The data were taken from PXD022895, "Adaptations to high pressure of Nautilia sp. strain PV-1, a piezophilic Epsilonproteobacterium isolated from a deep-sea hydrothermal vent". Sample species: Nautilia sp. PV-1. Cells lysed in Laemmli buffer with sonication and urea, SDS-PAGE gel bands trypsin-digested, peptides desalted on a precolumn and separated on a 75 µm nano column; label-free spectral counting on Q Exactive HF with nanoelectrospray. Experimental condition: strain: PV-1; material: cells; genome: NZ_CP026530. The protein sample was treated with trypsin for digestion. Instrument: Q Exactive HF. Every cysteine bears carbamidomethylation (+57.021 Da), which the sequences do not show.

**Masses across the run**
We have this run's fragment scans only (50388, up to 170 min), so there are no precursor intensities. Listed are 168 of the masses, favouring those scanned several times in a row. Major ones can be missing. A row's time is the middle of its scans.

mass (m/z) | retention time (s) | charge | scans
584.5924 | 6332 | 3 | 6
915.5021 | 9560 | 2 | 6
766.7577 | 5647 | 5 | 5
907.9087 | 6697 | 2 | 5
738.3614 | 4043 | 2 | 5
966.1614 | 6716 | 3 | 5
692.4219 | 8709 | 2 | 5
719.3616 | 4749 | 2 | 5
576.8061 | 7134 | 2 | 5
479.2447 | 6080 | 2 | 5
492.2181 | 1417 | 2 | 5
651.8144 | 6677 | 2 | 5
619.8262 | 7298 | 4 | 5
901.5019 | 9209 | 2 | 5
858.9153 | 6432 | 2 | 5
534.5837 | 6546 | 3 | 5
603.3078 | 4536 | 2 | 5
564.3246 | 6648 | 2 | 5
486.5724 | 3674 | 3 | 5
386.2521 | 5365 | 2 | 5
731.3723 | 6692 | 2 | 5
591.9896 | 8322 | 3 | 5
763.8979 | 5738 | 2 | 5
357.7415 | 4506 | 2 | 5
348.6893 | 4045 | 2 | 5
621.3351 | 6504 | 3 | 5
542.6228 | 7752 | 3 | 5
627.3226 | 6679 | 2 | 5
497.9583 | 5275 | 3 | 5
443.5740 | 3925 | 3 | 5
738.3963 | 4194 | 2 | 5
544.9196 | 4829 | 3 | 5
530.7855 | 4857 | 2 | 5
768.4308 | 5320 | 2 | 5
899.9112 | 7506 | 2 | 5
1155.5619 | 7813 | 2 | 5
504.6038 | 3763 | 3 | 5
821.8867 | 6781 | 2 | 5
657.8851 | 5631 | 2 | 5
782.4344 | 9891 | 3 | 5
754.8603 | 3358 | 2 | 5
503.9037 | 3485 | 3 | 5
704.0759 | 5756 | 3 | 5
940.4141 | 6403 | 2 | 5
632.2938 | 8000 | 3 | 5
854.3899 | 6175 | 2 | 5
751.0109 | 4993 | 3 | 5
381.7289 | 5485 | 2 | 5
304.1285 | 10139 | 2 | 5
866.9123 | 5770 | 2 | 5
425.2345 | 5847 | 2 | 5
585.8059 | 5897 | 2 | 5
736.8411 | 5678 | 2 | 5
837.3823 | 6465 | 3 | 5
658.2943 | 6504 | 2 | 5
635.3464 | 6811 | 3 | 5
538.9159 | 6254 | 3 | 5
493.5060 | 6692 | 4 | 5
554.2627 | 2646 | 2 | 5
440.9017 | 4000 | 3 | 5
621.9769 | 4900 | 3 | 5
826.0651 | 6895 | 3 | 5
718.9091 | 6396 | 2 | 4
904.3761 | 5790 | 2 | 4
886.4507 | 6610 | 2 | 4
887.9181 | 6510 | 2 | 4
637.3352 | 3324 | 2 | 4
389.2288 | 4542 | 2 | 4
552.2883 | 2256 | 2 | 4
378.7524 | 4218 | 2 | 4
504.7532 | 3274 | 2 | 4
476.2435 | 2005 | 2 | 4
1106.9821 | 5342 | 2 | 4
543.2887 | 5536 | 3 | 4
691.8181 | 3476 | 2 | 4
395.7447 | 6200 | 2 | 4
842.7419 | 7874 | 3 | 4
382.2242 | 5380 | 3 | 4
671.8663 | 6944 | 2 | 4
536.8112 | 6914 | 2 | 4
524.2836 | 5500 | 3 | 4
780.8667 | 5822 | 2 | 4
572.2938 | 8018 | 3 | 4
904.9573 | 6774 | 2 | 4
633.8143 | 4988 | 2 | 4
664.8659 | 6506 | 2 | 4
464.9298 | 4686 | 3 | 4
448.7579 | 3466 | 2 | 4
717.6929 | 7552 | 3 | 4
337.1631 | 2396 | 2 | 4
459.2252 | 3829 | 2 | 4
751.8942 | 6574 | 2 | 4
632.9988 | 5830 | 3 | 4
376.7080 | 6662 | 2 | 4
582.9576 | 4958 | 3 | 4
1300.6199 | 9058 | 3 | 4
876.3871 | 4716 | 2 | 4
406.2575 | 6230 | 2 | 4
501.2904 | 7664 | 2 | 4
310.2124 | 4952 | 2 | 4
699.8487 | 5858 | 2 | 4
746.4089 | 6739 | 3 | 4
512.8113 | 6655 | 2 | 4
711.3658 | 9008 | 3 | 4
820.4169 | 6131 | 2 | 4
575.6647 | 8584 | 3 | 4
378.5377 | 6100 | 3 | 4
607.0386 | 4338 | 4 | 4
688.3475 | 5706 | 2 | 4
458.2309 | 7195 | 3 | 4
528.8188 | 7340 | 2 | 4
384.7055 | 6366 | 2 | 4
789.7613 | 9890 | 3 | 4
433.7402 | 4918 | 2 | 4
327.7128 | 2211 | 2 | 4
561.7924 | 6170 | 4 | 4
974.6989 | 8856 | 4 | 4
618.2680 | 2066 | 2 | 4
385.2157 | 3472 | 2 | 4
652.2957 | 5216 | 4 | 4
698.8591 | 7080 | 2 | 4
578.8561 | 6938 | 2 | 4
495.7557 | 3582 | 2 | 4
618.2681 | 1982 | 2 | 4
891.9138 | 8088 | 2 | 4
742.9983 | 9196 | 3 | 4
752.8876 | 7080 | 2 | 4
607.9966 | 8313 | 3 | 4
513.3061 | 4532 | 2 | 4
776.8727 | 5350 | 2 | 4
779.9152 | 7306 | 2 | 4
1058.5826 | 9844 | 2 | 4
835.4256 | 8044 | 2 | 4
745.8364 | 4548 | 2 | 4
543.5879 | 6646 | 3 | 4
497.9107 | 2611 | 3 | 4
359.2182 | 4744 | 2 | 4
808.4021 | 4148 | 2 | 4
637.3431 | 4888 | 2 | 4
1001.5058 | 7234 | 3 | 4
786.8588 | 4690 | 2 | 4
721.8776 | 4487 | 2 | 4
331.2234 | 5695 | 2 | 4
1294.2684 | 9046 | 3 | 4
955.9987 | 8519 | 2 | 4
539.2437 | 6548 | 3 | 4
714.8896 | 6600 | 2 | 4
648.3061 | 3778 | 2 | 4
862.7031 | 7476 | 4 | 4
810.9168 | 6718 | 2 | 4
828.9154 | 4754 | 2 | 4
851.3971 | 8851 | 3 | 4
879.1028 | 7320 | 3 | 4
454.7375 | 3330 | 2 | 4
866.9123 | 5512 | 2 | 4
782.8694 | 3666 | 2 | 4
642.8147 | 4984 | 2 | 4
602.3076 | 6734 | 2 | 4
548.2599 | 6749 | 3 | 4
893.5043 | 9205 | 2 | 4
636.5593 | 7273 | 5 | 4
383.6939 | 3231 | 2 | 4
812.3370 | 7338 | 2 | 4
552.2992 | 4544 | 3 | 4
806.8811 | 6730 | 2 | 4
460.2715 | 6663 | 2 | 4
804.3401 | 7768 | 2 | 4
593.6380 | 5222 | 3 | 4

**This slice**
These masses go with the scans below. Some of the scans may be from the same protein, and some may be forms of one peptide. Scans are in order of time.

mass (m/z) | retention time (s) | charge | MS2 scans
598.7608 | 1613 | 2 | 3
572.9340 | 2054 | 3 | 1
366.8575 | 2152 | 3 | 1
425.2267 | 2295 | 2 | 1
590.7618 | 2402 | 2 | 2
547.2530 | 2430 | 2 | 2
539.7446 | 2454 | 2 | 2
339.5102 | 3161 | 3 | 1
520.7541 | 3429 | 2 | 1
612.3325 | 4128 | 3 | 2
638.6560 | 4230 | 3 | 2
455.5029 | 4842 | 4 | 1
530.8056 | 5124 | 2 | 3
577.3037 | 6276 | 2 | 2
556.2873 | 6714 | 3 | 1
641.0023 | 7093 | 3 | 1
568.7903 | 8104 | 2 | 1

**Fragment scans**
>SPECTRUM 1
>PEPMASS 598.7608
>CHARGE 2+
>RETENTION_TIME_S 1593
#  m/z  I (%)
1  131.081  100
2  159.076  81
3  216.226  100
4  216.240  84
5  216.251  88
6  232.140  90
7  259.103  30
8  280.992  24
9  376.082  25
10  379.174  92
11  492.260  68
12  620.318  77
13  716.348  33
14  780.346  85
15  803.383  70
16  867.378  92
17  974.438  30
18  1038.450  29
Peptide call: SAGNSCQIM[Oxidation]GR (very strong, 99%)
From: Large ribosomal subunit protein uL2 (rplB, B9L6N0, Nautilia profundicola)
Assignments: 131.081 a2+, 159.076 b2+, 232.140 y2+, 259.103 internal GNS, 379.174 y3+, 492.260 y4+, 620.318 y5+, 716.348 y6-CH4SO+, 780.346 y6+, 803.383 y7-CH4SO+, 867.378 y7+, 974.438 y9-CH4SO+, 1038.450 y9+

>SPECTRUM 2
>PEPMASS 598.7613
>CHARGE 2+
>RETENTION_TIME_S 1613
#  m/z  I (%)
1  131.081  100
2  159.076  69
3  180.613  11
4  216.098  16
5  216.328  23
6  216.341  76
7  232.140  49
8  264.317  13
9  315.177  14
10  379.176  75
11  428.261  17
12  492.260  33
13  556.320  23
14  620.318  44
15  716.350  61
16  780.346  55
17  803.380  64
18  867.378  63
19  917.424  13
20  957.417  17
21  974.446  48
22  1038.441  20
The same precursor as scan 1 and at about the same time. Shared peaks include that scan's b2+, y2+, y3+, y4+, y5+, y6+, y7+ and y9+.
Peptide call: SAGNSCQIM[Oxidation]GR (very strong, 99%)
From: Large ribosomal subunit protein uL2 (rplB, B9L6N0, Nautilia profundicola)
Assignments: 131.081 a2+, 159.076 b2+, 216.098 b3+, 232.140 y2+, 315.177 y3-CH4SO+, 379.176 y3+, 428.261 y4-CH4SO+, 492.260 y4+, 556.320 y5-CH4SO+, 620.318 y5+, 716.350 y6-CH4SO+, 780.346 y6+, 803.380 y7-CH4SO+, 867.378 y7+, 917.424 y8-CH4SO+, 974.446 y9-CH4SO+, 1038.441 y9+

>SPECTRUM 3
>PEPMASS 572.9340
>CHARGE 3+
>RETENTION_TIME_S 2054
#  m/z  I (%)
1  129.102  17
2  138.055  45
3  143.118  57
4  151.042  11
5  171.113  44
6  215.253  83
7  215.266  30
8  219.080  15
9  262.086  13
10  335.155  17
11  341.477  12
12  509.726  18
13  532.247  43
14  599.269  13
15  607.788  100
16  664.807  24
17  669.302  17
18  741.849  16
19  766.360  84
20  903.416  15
Peptide call: GIAM[Oxidation]NPVDHPHGGGEGR (very strong, 99%)
From: Large ribosomal subunit protein uL2 (rplB, B9L6N0, Nautilia profundicola)
Assignments: 143.118 a2+, 171.113 b2+, 219.080 internal AM[Oxidation], 262.086 internal M[Oxidation]N, 335.155 y7++, 509.726 y10++, 532.247 y6+, 599.269 y12-NH3++, 607.788 y12++, 664.807 y13++, 669.302 y7+, 766.360 y8+, 903.416 y9+

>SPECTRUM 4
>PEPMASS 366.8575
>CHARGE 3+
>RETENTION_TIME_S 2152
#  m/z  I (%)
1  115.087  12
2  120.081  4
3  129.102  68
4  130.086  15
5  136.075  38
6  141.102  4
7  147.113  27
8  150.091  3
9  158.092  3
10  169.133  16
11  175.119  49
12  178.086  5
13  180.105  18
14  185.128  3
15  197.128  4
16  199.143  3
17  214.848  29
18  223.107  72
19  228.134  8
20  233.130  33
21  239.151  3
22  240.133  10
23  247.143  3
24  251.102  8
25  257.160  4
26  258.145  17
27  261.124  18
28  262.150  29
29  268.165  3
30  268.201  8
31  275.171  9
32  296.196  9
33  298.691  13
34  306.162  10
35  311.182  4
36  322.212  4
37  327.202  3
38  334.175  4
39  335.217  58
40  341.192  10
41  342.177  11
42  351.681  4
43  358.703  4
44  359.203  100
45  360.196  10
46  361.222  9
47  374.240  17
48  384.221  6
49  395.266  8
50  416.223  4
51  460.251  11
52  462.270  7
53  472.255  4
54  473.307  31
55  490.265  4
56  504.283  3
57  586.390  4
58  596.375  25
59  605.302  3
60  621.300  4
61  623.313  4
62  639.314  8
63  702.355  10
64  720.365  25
Peptide call: SYKPYTPSR (very strong, 99%)
From: Large ribosomal subunit protein uL2 (rplB, B9L6N0, Nautilia profundicola)
Assignments: 136.075 imm Y, 158.092 y1-NH3+, 175.119 y1+, 180.105 y3++, 223.107 a2+, 251.102 b2+, 261.124 internal PY, 262.150 y2+, 341.192 y3-H2O+, 342.177 y3-NH3+, 351.681 y6-H2O++, 359.203 y3+, 416.223 y7-NH3++, 460.251 y4+, 490.265 internal KPYT, 605.302 y5-H2O+, 621.300 b5-H2O+, 623.313 y5+, 639.314 b5+, 702.355 y6-H2O+, 720.365 y6+

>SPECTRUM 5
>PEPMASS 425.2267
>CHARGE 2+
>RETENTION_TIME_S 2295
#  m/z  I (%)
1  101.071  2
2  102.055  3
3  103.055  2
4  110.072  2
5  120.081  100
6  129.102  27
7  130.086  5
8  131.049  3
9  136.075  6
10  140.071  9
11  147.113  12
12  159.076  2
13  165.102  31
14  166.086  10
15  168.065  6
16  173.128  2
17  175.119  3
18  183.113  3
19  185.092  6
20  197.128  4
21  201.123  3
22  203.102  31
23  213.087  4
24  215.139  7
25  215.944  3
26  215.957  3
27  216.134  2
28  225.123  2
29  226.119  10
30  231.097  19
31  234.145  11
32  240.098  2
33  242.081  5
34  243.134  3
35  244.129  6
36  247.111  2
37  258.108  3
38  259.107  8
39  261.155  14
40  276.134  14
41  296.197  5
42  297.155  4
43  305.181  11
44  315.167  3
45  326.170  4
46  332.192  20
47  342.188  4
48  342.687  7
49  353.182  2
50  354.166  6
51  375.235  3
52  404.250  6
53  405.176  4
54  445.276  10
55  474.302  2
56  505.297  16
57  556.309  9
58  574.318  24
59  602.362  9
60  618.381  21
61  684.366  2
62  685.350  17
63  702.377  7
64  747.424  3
Peptide call: FQEIANK (very strong, 98%)
From: Oligoendopeptidase F (NAMH_0499, B9L8F9, Nautilia profundicola)
Assignments: 101.071 imm Q, 102.055 imm E, 120.081 imm F, 129.102 y1-H2O+, 130.086 y1-NH3+, 147.113 y1+, 215.139 internal EI-CO, 225.123 internal EI-H2O, 240.098 internal QE-H2O, 243.134 internal EI, 244.129 y2-NH3+, 258.108 internal QE, 259.107 b2-NH3+, 261.155 y2+, 276.134 b2+, 315.167 y3-NH3+, 332.192 y3+, 342.687 y6-H2O++, 405.176 b3+, 445.276 y4+, 556.309 y5-H2O+, 574.318 y5+, 684.366 y6-H2O+, 685.350 y6-NH3+, 702.377 y6+

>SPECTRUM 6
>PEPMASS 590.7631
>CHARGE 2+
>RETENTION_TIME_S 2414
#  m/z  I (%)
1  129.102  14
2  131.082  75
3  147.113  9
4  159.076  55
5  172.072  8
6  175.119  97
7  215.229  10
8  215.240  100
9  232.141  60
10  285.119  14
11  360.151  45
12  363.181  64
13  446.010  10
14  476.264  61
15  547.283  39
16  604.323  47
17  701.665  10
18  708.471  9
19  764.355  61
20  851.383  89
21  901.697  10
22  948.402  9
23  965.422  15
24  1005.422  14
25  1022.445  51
Against scan 1, the neutral mass is about 16.00 Da lighter. Recurring here: that scan's b2+ and y2+. Moved by the same mass: that scan's y3+ to 363.181, y4+ to 476.264, y5+ to 604.323, y6+ to 764.355, y7+ to 851.383.
Peptide call: SAGNSCQIMGR (very strong, 99%)
From: Large ribosomal subunit protein uL2 (rplB, B9L6N0, Nautilia profundicola)
Assignments: 131.082 a2+, 159.076 b2+, 172.072 internal GN, 175.119 y1+, 232.141 y2+, 363.181 y3+, 476.264 y4+, 604.323 y5+, 764.355 y6+, 851.383 y7+, 948.402 y8-NH3+, 965.422 y8+, 1005.422 y9-NH3+, 1022.445 y9+

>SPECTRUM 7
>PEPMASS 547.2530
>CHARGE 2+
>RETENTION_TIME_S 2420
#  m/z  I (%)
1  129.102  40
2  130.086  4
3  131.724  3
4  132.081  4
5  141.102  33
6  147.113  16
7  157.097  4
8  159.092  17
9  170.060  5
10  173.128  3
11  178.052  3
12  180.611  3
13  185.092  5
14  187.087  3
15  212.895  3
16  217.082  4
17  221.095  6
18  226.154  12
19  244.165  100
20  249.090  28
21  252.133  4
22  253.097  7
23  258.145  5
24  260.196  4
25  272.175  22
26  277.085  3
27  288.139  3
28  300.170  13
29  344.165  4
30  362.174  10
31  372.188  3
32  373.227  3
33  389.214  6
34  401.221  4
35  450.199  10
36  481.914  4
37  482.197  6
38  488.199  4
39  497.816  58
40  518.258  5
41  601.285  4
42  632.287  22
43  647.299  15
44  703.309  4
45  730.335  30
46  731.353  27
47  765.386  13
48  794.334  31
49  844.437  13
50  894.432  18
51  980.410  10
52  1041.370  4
Peptide call: IWM[Oxidation]EENQK (very strong, 99%)
From: Oligoendopeptidase F (NAMH_0499, B9L8F9, Nautilia profundicola)
Assignments: 129.102 y1-H2O+, 130.086 y1-NH3+, 147.113 y1+, 159.092 imm W, 258.145 y2-NH3+, 272.175 a2+, 300.170 b2+, 372.188 y3-NH3+, 389.214 y3+, 482.197 y7-NH3++, 518.258 y4+, 647.299 y5+, 730.335 y6-CH4SO+, 794.334 y6+, 980.410 y7+
Another precursor seems to contribute: M[Oxidation]TIVSEGDPK, charge 2, m/z 546.77; its peaks: 244.165 y2+, 249.090 b2+, 362.174 b3+, 632.287 y6+, 731.353 y7+, 844.437 y8+

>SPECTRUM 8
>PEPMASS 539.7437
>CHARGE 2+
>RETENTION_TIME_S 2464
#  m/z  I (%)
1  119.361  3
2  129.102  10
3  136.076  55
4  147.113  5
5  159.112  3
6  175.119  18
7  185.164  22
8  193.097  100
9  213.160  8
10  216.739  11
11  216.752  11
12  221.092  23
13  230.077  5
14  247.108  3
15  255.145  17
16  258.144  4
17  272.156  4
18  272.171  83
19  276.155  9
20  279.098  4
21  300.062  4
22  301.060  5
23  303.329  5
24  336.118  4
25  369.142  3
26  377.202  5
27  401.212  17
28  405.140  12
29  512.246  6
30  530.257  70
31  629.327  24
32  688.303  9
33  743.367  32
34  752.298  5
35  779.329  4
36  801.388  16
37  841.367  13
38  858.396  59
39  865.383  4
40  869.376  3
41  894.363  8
Peptide call: GYDNVEEPR (very strong, 99%)
From: Oligoendopeptidase F (NAMH_0499, B9L8F9, Nautilia profundicola)
Assignments: 136.076 imm Y, 175.119 y1+, 193.097 a2+, 221.092 b2+, 230.077 internal DN, 255.145 y2-NH3+, 272.171 y2+, 279.098 internal YD, 336.118 b3+, 401.212 y3+, 512.246 y4-H2O+, 530.257 y4+, 629.327 y5+, 743.367 y6+, 841.367 y7-NH3+, 858.396 y7+

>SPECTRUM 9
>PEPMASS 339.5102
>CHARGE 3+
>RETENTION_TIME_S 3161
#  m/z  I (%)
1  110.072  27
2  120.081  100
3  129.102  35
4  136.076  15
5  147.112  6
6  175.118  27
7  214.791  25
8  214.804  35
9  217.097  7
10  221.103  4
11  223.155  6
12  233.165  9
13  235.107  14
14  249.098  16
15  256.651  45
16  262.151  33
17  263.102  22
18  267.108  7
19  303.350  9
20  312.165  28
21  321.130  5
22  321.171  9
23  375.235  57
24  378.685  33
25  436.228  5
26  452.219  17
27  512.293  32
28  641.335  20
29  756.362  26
Peptide call: LFDEHISR (very strong, 99%)
From: Oligoendopeptidase F (NAMH_0499, B9L8F9, Nautilia profundicola)
Assignments: 110.072 imm H, 120.081 imm F, 175.118 y1+, 233.165 a2+, 235.107 internal FD-CO, 249.098 internal EH-H2O, 256.651 y4++, 262.151 y2+, 263.102 internal FD, 267.108 internal EH, 312.165 y5-H2O++, 321.171 y5++, 375.235 y3+, 378.685 y6++, 452.219 y7++, 512.293 y4+, 641.335 y5+, 756.362 y6+

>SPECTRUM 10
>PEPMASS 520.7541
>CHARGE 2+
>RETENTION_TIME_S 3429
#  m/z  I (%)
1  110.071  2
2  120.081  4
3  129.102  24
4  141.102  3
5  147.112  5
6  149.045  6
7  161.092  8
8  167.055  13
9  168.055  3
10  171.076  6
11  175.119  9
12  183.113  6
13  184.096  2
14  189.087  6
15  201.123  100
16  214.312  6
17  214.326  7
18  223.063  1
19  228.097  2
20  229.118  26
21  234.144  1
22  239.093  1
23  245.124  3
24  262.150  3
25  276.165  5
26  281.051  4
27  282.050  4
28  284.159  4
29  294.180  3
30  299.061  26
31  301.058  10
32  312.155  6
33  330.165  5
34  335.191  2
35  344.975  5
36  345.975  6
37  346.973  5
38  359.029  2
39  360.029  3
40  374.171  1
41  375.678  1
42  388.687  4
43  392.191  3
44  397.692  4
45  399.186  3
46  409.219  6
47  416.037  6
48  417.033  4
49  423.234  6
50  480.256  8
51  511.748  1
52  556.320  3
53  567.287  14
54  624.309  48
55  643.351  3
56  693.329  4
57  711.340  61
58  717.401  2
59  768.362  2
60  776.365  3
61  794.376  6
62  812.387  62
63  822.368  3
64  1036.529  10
Peptide call: DLTSGSAFSR (very strong, 99%)
From: Oligoendopeptidase F (NAMH_0499, B9L8F9, Nautilia profundicola)
Assignments: 120.081 imm F, 161.092 internal TS-CO, 171.076 internal TS-H2O, 175.119 y1+, 189.087 internal TS, 201.123 a2+, 229.118 b2+, 245.124 y2-NH3+, 262.150 y2+, 312.155 b3-H2O+, 330.165 b3+, 392.191 y3-NH3+, 397.692 y8-H2O++, 399.186 b4-H2O+, 409.219 y3+, 480.256 y4+, 511.748 p-H2O++, 567.287 y5+, 624.309 y6+, 693.329 y7-H2O+, 711.340 y7+, 794.376 y8-H2O+, 812.387 y8+

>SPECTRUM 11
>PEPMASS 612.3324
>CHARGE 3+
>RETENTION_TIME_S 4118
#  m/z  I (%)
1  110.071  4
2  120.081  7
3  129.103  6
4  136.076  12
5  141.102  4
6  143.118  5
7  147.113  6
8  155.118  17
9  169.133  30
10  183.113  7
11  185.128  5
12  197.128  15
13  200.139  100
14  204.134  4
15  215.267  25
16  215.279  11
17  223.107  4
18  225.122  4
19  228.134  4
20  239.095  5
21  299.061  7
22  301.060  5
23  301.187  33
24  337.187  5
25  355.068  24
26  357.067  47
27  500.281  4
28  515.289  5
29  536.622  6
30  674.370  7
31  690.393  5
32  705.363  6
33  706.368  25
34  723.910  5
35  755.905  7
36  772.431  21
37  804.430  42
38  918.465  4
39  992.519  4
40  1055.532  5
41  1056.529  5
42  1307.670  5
Peptide call: NIPVGTVVHNVEM[Oxidation]KPGK (very strong, 99%)
From: Large ribosomal subunit protein uL2 (rplB, B9L6N0, Nautilia profundicola)
Assignments: 110.071 imm H, 129.103 y1-H2O+, 147.113 y1+, 169.133 internal PV-CO, 197.128 internal PV, 200.139 a2+, 204.134 y2+, 228.134 b2+, 301.187 y3+, 536.622 y15+++, 674.370 y13-CH4SO++, 705.363 y6+, 706.368 y13++, 723.910 y14-CH4SO++, 755.905 y14++, 804.430 y7+, 918.465 y8+, 1055.532 y9+, 1056.529 y9+ isotope

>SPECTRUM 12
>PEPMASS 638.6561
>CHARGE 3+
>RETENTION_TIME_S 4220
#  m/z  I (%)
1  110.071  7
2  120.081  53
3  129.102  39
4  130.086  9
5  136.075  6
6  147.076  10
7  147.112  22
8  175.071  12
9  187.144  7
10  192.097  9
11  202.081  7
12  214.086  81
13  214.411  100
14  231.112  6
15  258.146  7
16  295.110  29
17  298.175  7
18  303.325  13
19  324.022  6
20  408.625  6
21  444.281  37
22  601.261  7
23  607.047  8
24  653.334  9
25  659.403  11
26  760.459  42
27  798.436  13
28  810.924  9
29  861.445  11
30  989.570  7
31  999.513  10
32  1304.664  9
Peptide call: FM[Oxidation]TTLDNSDITSKPTVK (strong, 90%)
From: Large ribosomal subunit protein uL2 (rplB, B9L6N0, Nautilia profundicola)
Assignments: 120.081 imm F, 129.102 y1-H2O+, 130.086 y1-NH3+, 147.112 y1+, 231.112 b2-CH4SO+, 295.110 b2+, 298.175 internal PTV, 444.281 y4+, 659.403 y6+, 760.459 y7+, 1304.664 y12+

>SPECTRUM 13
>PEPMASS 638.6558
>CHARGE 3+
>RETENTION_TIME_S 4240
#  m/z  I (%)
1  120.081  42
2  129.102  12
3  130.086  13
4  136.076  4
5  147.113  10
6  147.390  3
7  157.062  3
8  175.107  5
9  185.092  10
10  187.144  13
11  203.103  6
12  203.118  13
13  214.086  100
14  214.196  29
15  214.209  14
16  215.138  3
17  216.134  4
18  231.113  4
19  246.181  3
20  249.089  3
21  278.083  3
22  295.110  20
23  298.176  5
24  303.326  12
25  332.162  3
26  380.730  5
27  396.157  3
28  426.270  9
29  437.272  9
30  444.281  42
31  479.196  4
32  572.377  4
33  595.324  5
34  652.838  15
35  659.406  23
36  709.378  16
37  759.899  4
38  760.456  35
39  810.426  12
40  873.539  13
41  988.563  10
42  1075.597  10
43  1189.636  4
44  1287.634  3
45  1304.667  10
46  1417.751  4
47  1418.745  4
The same precursor as scan 12 and at about the same time. Recurring here: that scan's b2+, y1+, y4+, y6+, y7+ and y12+.
Peptide call: FM[Oxidation]TTLDNSDITSKPTVK (very strong, 99%)
From: Large ribosomal subunit protein uL2 (rplB, B9L6N0, Nautilia profundicola)
Assignments: 120.081 imm F, 129.102 y1-H2O+, 130.086 y1-NH3+, 147.113 y1+, 175.107 internal TT-CO, 185.092 internal TT-H2O, 187.144 internal TL-CO, 203.103 internal TT, 215.138 internal TL, 216.134 internal SK, 231.113 b2-CH4SO+, 246.181 y2+, 249.089 internal M[Oxidation]T, 295.110 b2+, 298.176 internal PTV, 332.162 b3-CH4SO+, 380.730 y7++, 396.157 b3+, 426.270 y4-H2O+, 437.272 y8++, 444.281 y4+, 479.196 b4-H2O+, 572.377 y5+, 595.324 y11++, 652.838 y12++, 659.406 y6+, 709.378 y13++, 759.899 y14++, 760.456 y7+, 810.426 y15++, 873.539 y8+, 988.563 y9+, 1075.597 y10+, 1189.636 y11+, 1287.634 y12-NH3+, 1304.667 y12+, 1417.751 y13+, 1418.745 y13+ isotope

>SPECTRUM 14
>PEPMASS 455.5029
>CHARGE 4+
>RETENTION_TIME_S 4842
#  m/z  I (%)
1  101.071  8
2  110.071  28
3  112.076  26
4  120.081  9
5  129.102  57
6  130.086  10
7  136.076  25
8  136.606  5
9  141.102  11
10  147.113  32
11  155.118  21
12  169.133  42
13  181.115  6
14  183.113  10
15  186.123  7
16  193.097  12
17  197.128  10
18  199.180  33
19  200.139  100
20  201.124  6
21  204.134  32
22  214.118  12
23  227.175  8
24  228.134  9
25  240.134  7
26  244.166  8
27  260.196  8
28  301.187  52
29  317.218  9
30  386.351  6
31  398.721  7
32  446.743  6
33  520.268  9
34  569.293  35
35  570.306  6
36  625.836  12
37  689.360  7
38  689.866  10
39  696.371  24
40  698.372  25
Compared with scan 11, the neutral mass is about 15.99 Da lighter. Shared peaks include scan 11's b2+, y1+, y2+ and y3+. Moved by the same mass, divided by the ion's charge: scan 11's y6+ to 689.360, y13++ to 698.372.
Peptide call: NIPVGTVVHNVEMKPGK (strong, 90%)
From: Large ribosomal subunit protein uL2 (rplB, B9L6N0, Nautilia profundicola)
Assignments: 110.071 imm H, 129.102 y1-H2O+, 130.086 y1-NH3+, 147.113 y1+, 169.133 internal PV-CO, 183.113 internal TV-H2O, 186.123 y2-H2O+, 197.128 internal PV, 200.139 a2+, 201.124 internal TV, 204.134 y2+, 214.118 internal NV, 228.134 b2+, 301.187 y3+, 398.721 y15++++, 520.268 y9++, 689.360 y6+, 689.866 y13-NH3++, 698.372 y13++

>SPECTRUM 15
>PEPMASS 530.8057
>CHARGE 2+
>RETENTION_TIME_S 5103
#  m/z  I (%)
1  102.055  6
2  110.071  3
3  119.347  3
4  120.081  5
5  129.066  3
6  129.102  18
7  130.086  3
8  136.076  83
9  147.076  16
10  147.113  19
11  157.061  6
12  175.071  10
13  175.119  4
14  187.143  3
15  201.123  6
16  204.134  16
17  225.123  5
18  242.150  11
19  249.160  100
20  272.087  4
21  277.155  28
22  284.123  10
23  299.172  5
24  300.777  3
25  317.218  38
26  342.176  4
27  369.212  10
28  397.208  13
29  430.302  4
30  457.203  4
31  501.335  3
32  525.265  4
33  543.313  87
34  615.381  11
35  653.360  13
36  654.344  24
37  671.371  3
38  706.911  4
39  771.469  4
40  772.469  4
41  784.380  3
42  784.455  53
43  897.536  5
Peptide call: YIIQPEGLK (very strong, 99%)
From: Large ribosomal subunit protein uL2 (rplB, B9L6N0, Nautilia profundicola)
Assignments: 102.055 imm E, 129.102 y1-H2O+, 130.086 y1-NH3+, 136.076 imm Y, 147.113 y1+, 242.150 internal IQ, 249.160 a2+, 277.155 b2+, 284.123 internal PEG, 317.218 y3+, 397.208 internal PEGL, 543.313 y5+, 653.360 y6-H2O+, 654.344 y6-NH3+, 671.371 y6+, 784.380 b7-NH3+, 784.455 y7+, 897.536 y8+

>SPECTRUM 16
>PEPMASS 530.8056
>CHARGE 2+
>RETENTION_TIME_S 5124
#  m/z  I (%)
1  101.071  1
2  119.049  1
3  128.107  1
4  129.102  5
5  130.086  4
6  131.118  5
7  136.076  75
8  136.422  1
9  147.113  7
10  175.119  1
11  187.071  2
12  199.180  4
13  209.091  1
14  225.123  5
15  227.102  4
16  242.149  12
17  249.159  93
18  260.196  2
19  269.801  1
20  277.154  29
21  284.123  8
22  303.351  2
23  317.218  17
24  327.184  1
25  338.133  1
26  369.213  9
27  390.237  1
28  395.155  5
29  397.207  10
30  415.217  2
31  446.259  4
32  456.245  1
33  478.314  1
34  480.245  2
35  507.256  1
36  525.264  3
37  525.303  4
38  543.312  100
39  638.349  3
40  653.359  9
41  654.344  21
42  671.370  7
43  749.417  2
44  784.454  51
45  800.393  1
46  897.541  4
The same precursor as scan 15 and at about the same time. The peaks in common include that scan's b2+, y1+, y3+, y5+, y6+, y7+ and y8+.
Peptide call: YIIQPEGLK (very strong, 99%)
From: Large ribosomal subunit protein uL2 (rplB, B9L6N0, Nautilia profundicola)
Assignments: 101.071 imm Q, 129.102 y1-H2O+, 130.086 y1-NH3+, 136.076 imm Y, 147.113 y1+, 187.071 internal EG, 209.091 internal PE-H2O, 227.102 internal PE, 242.149 internal IQ, 249.159 a2+, 260.196 y2+, 277.154 b2+, 284.123 internal PEG, 317.218 y3+, 327.184 y6-H2O++, 390.237 b3+, 397.207 internal PEGL, 446.259 y4+, 525.303 y5-H2O+, 543.312 y5+, 653.359 y6-H2O+, 654.344 y6-NH3+, 671.370 y6+, 784.454 y7+, 897.541 y8+

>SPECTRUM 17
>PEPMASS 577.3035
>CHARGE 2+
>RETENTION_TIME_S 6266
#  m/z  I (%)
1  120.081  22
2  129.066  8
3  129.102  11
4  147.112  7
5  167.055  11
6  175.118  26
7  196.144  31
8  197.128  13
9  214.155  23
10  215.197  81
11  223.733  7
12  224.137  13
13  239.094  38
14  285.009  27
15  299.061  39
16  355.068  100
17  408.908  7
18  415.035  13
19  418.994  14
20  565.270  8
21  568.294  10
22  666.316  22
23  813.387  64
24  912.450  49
Peptide call: QIVFTNFER (very strong, 99%)
From: Oligoendopeptidase F (NAMH_0499, B9L8F9, Nautilia profundicola)
Assignments: 120.081 imm F, 175.118 y1+, 214.155 a2+, 224.137 b2-H2O+, 565.270 y4+, 568.294 p-H2O++, 666.316 y5+, 813.387 y6+, 912.450 y7+

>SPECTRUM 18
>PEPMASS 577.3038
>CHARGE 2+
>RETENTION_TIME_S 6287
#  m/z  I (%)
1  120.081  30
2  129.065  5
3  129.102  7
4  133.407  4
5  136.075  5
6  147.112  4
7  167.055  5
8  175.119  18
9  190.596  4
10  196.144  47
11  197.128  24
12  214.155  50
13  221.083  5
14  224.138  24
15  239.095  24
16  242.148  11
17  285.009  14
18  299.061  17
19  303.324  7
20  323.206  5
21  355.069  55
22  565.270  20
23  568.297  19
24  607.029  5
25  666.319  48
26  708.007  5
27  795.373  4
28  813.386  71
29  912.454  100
The same precursor as scan 17 and at about the same time. Recurring here: scan 17's y1+, y4+, y5+, y6+ and y7+.
Peptide call: QIVFTNFER (very strong, 99%)
From: Oligoendopeptidase F (NAMH_0499, B9L8F9, Nautilia profundicola)
Assignments: 120.081 imm F, 175.119 y1+, 214.155 a2+, 224.138 b2-H2O+, 242.148 b2+, 323.206 b3-H2O+, 565.270 y4+, 568.297 p-H2O++, 666.319 y5+, 795.373 y6-H2O+, 813.386 y6+, 912.454 y7+

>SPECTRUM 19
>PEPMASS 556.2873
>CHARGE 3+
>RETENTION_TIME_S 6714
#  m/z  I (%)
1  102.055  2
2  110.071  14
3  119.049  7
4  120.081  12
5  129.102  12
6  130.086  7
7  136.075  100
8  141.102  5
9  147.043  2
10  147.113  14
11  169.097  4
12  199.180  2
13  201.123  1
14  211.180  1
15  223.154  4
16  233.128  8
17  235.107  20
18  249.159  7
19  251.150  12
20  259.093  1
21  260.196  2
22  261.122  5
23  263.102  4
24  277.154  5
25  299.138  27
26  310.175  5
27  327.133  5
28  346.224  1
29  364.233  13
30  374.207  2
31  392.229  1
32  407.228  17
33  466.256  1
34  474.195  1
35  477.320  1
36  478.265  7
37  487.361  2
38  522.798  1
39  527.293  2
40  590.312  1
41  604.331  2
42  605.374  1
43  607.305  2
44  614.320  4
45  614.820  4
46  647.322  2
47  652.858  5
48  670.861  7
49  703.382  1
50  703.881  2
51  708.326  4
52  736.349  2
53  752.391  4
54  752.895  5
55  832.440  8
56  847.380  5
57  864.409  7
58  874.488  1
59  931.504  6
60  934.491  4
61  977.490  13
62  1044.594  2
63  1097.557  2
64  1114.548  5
Peptide call: YYLIHLQEEAPYK (very strong, 99%)
From: Oligoendopeptidase F (NAMH_0499, B9L8F9, Nautilia profundicola)
Assignments: 102.055 imm E, 110.071 imm H, 129.102 y1-H2O+, 130.086 y1-NH3+, 136.075 imm Y, 141.102 internal AP-CO, 147.113 y1+, 169.097 internal AP, 223.154 internal IH-CO, 233.128 internal PY-CO, 249.159 internal YL-CO, 251.150 internal IH, 259.093 internal EE, 261.122 internal PY, 277.154 internal YL, 299.138 a2+, 310.175 y2+, 327.133 b2+, 364.233 internal LIH, 407.228 y3+, 466.256 b7++, 477.320 internal LIHL, 478.265 y4+, 527.293 internal YLIH, 607.305 y5+, 614.320 y10++, 614.820 y10++ isotope, 670.861 y11++, 736.349 y6+, 752.391 y12++, 752.895 y12++ isotope, 847.380 y7-NH3+, 864.409 y7+, 931.504 b7+, 977.490 y8+, 1114.548 y9+

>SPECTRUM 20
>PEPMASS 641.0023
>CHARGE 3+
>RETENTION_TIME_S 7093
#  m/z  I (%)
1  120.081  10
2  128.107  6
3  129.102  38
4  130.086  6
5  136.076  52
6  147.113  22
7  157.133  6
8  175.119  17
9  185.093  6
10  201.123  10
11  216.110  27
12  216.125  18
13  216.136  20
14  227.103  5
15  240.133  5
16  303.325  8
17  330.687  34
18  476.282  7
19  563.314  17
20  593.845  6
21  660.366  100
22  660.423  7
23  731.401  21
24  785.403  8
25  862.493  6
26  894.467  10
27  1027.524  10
Peptide call: IKDLADELEYAPSTISR (strong, 90%)
From: RNA polymerase sigma-54 factor (rpoN, B9L984, Nautilia profundicola)
Assignments: 136.076 imm Y, 175.119 y1+, 185.093 internal PS, 201.123 internal IS, 330.687 y6++, 476.282 y4+, 563.314 y5+, 660.366 y6+, 731.401 y7+, 785.403 b7+, 894.467 y8+, 1027.524 b9+

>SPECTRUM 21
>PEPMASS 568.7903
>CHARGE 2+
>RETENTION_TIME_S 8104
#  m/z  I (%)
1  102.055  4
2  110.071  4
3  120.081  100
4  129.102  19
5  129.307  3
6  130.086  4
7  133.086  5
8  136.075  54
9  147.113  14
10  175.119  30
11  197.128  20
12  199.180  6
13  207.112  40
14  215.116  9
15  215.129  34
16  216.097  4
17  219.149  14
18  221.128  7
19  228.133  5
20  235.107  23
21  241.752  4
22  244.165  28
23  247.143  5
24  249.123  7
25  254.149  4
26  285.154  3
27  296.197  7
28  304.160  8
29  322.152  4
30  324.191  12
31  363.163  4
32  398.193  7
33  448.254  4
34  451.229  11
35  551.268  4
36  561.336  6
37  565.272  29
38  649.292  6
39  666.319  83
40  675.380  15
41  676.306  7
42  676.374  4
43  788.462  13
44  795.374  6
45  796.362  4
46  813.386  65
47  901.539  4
Relative to scan 17, this peptide measures about 17.03 Da lighter. Recurring here: scan 17's y1+, y4+, y5+ and y6+.
Peptide call: [Gln->pyro-Glu]-QIVFTNFER (very strong, 99%)
From: Oligoendopeptidase F (NAMH_0499, B9L8F9, Nautilia profundicola)
Assignments: 102.055 imm E, 120.081 imm F, 175.119 y1+, 197.128 a2+, 207.112 b2-H2O+, 216.097 internal TN, 219.149 internal VF-CO, 221.128 internal FT-CO, 247.143 internal VF, 249.123 internal FT, 296.197 a3+, 304.160 y2+, 324.191 b3+, 363.163 internal FTN, 398.193 y6-H2O++, 451.229 y3+, 565.272 y4+, 649.292 y5-NH3+, 666.319 y5+, 795.374 y6-H2O+, 796.362 y6-NH3+, 813.386 y6+

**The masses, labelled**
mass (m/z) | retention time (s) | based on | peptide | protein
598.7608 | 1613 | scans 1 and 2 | SAGNSCQIM[Oxidation]GR | rplB
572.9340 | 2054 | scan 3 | GIAM[Oxidation]NPVDHPHGGGEGR | rplB
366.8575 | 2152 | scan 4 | SYKPYTPSR | rplB
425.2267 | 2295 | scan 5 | FQEIANK | Oligoendopeptidase F (B9L8F9)
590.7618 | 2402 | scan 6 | SAGNSCQIMGR | rplB
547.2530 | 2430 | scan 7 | IWM[Oxidation]EENQK | Oligoendopeptidase F (B9L8F9)
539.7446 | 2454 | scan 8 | GYDNVEEPR | Oligoendopeptidase F (B9L8F9)
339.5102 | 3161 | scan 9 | LFDEHISR | Oligoendopeptidase F (B9L8F9)
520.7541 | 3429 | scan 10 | DLTSGSAFSR | Oligoendopeptidase F (B9L8F9)
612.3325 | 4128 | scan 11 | NIPVGTVVHNVEM[Oxidation]KPGK | rplB
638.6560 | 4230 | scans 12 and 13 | FM[Oxidation]TTLDNSDITSKPTVK | rplB
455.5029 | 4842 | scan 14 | NIPVGTVVHNVEMKPGK | rplB
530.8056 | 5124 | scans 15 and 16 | YIIQPEGLK | rplB
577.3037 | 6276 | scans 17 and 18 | QIVFTNFER | Oligoendopeptidase F (B9L8F9)
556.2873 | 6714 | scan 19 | YYLIHLQEEAPYK | Oligoendopeptidase F (B9L8F9)
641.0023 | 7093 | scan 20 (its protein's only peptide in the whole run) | IKDLADELEYAPSTISR | rpoN (rests on one peptide)
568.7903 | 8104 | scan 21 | [Gln->pyro-Glu]-QIVFTNFER | Oligoendopeptidase F (B9L8F9)

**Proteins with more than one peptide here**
- Scans 1, 2, 3, 4, 6, 11, 12, 13, 14, 15 and 16: 6 peptides of Large ribosomal subunit protein uL2 (rplB, B9L6N0, Nautilia profundicola). These scans cover residues 5-13, 15-31, 103-111, 135-151, 158-168 and 223-239 of its 274 residues.
- Scans 5, 7, 8, 9, 10, 17, 18, 19 and 21: 7 peptides of Oligoendopeptidase F (NAMH_0499, B9L8F9, Nautilia profundicola). These scans cover residues 83-89, 121-133, 146-163, 228-236, 437-445 and 461-468 of its 582 residues.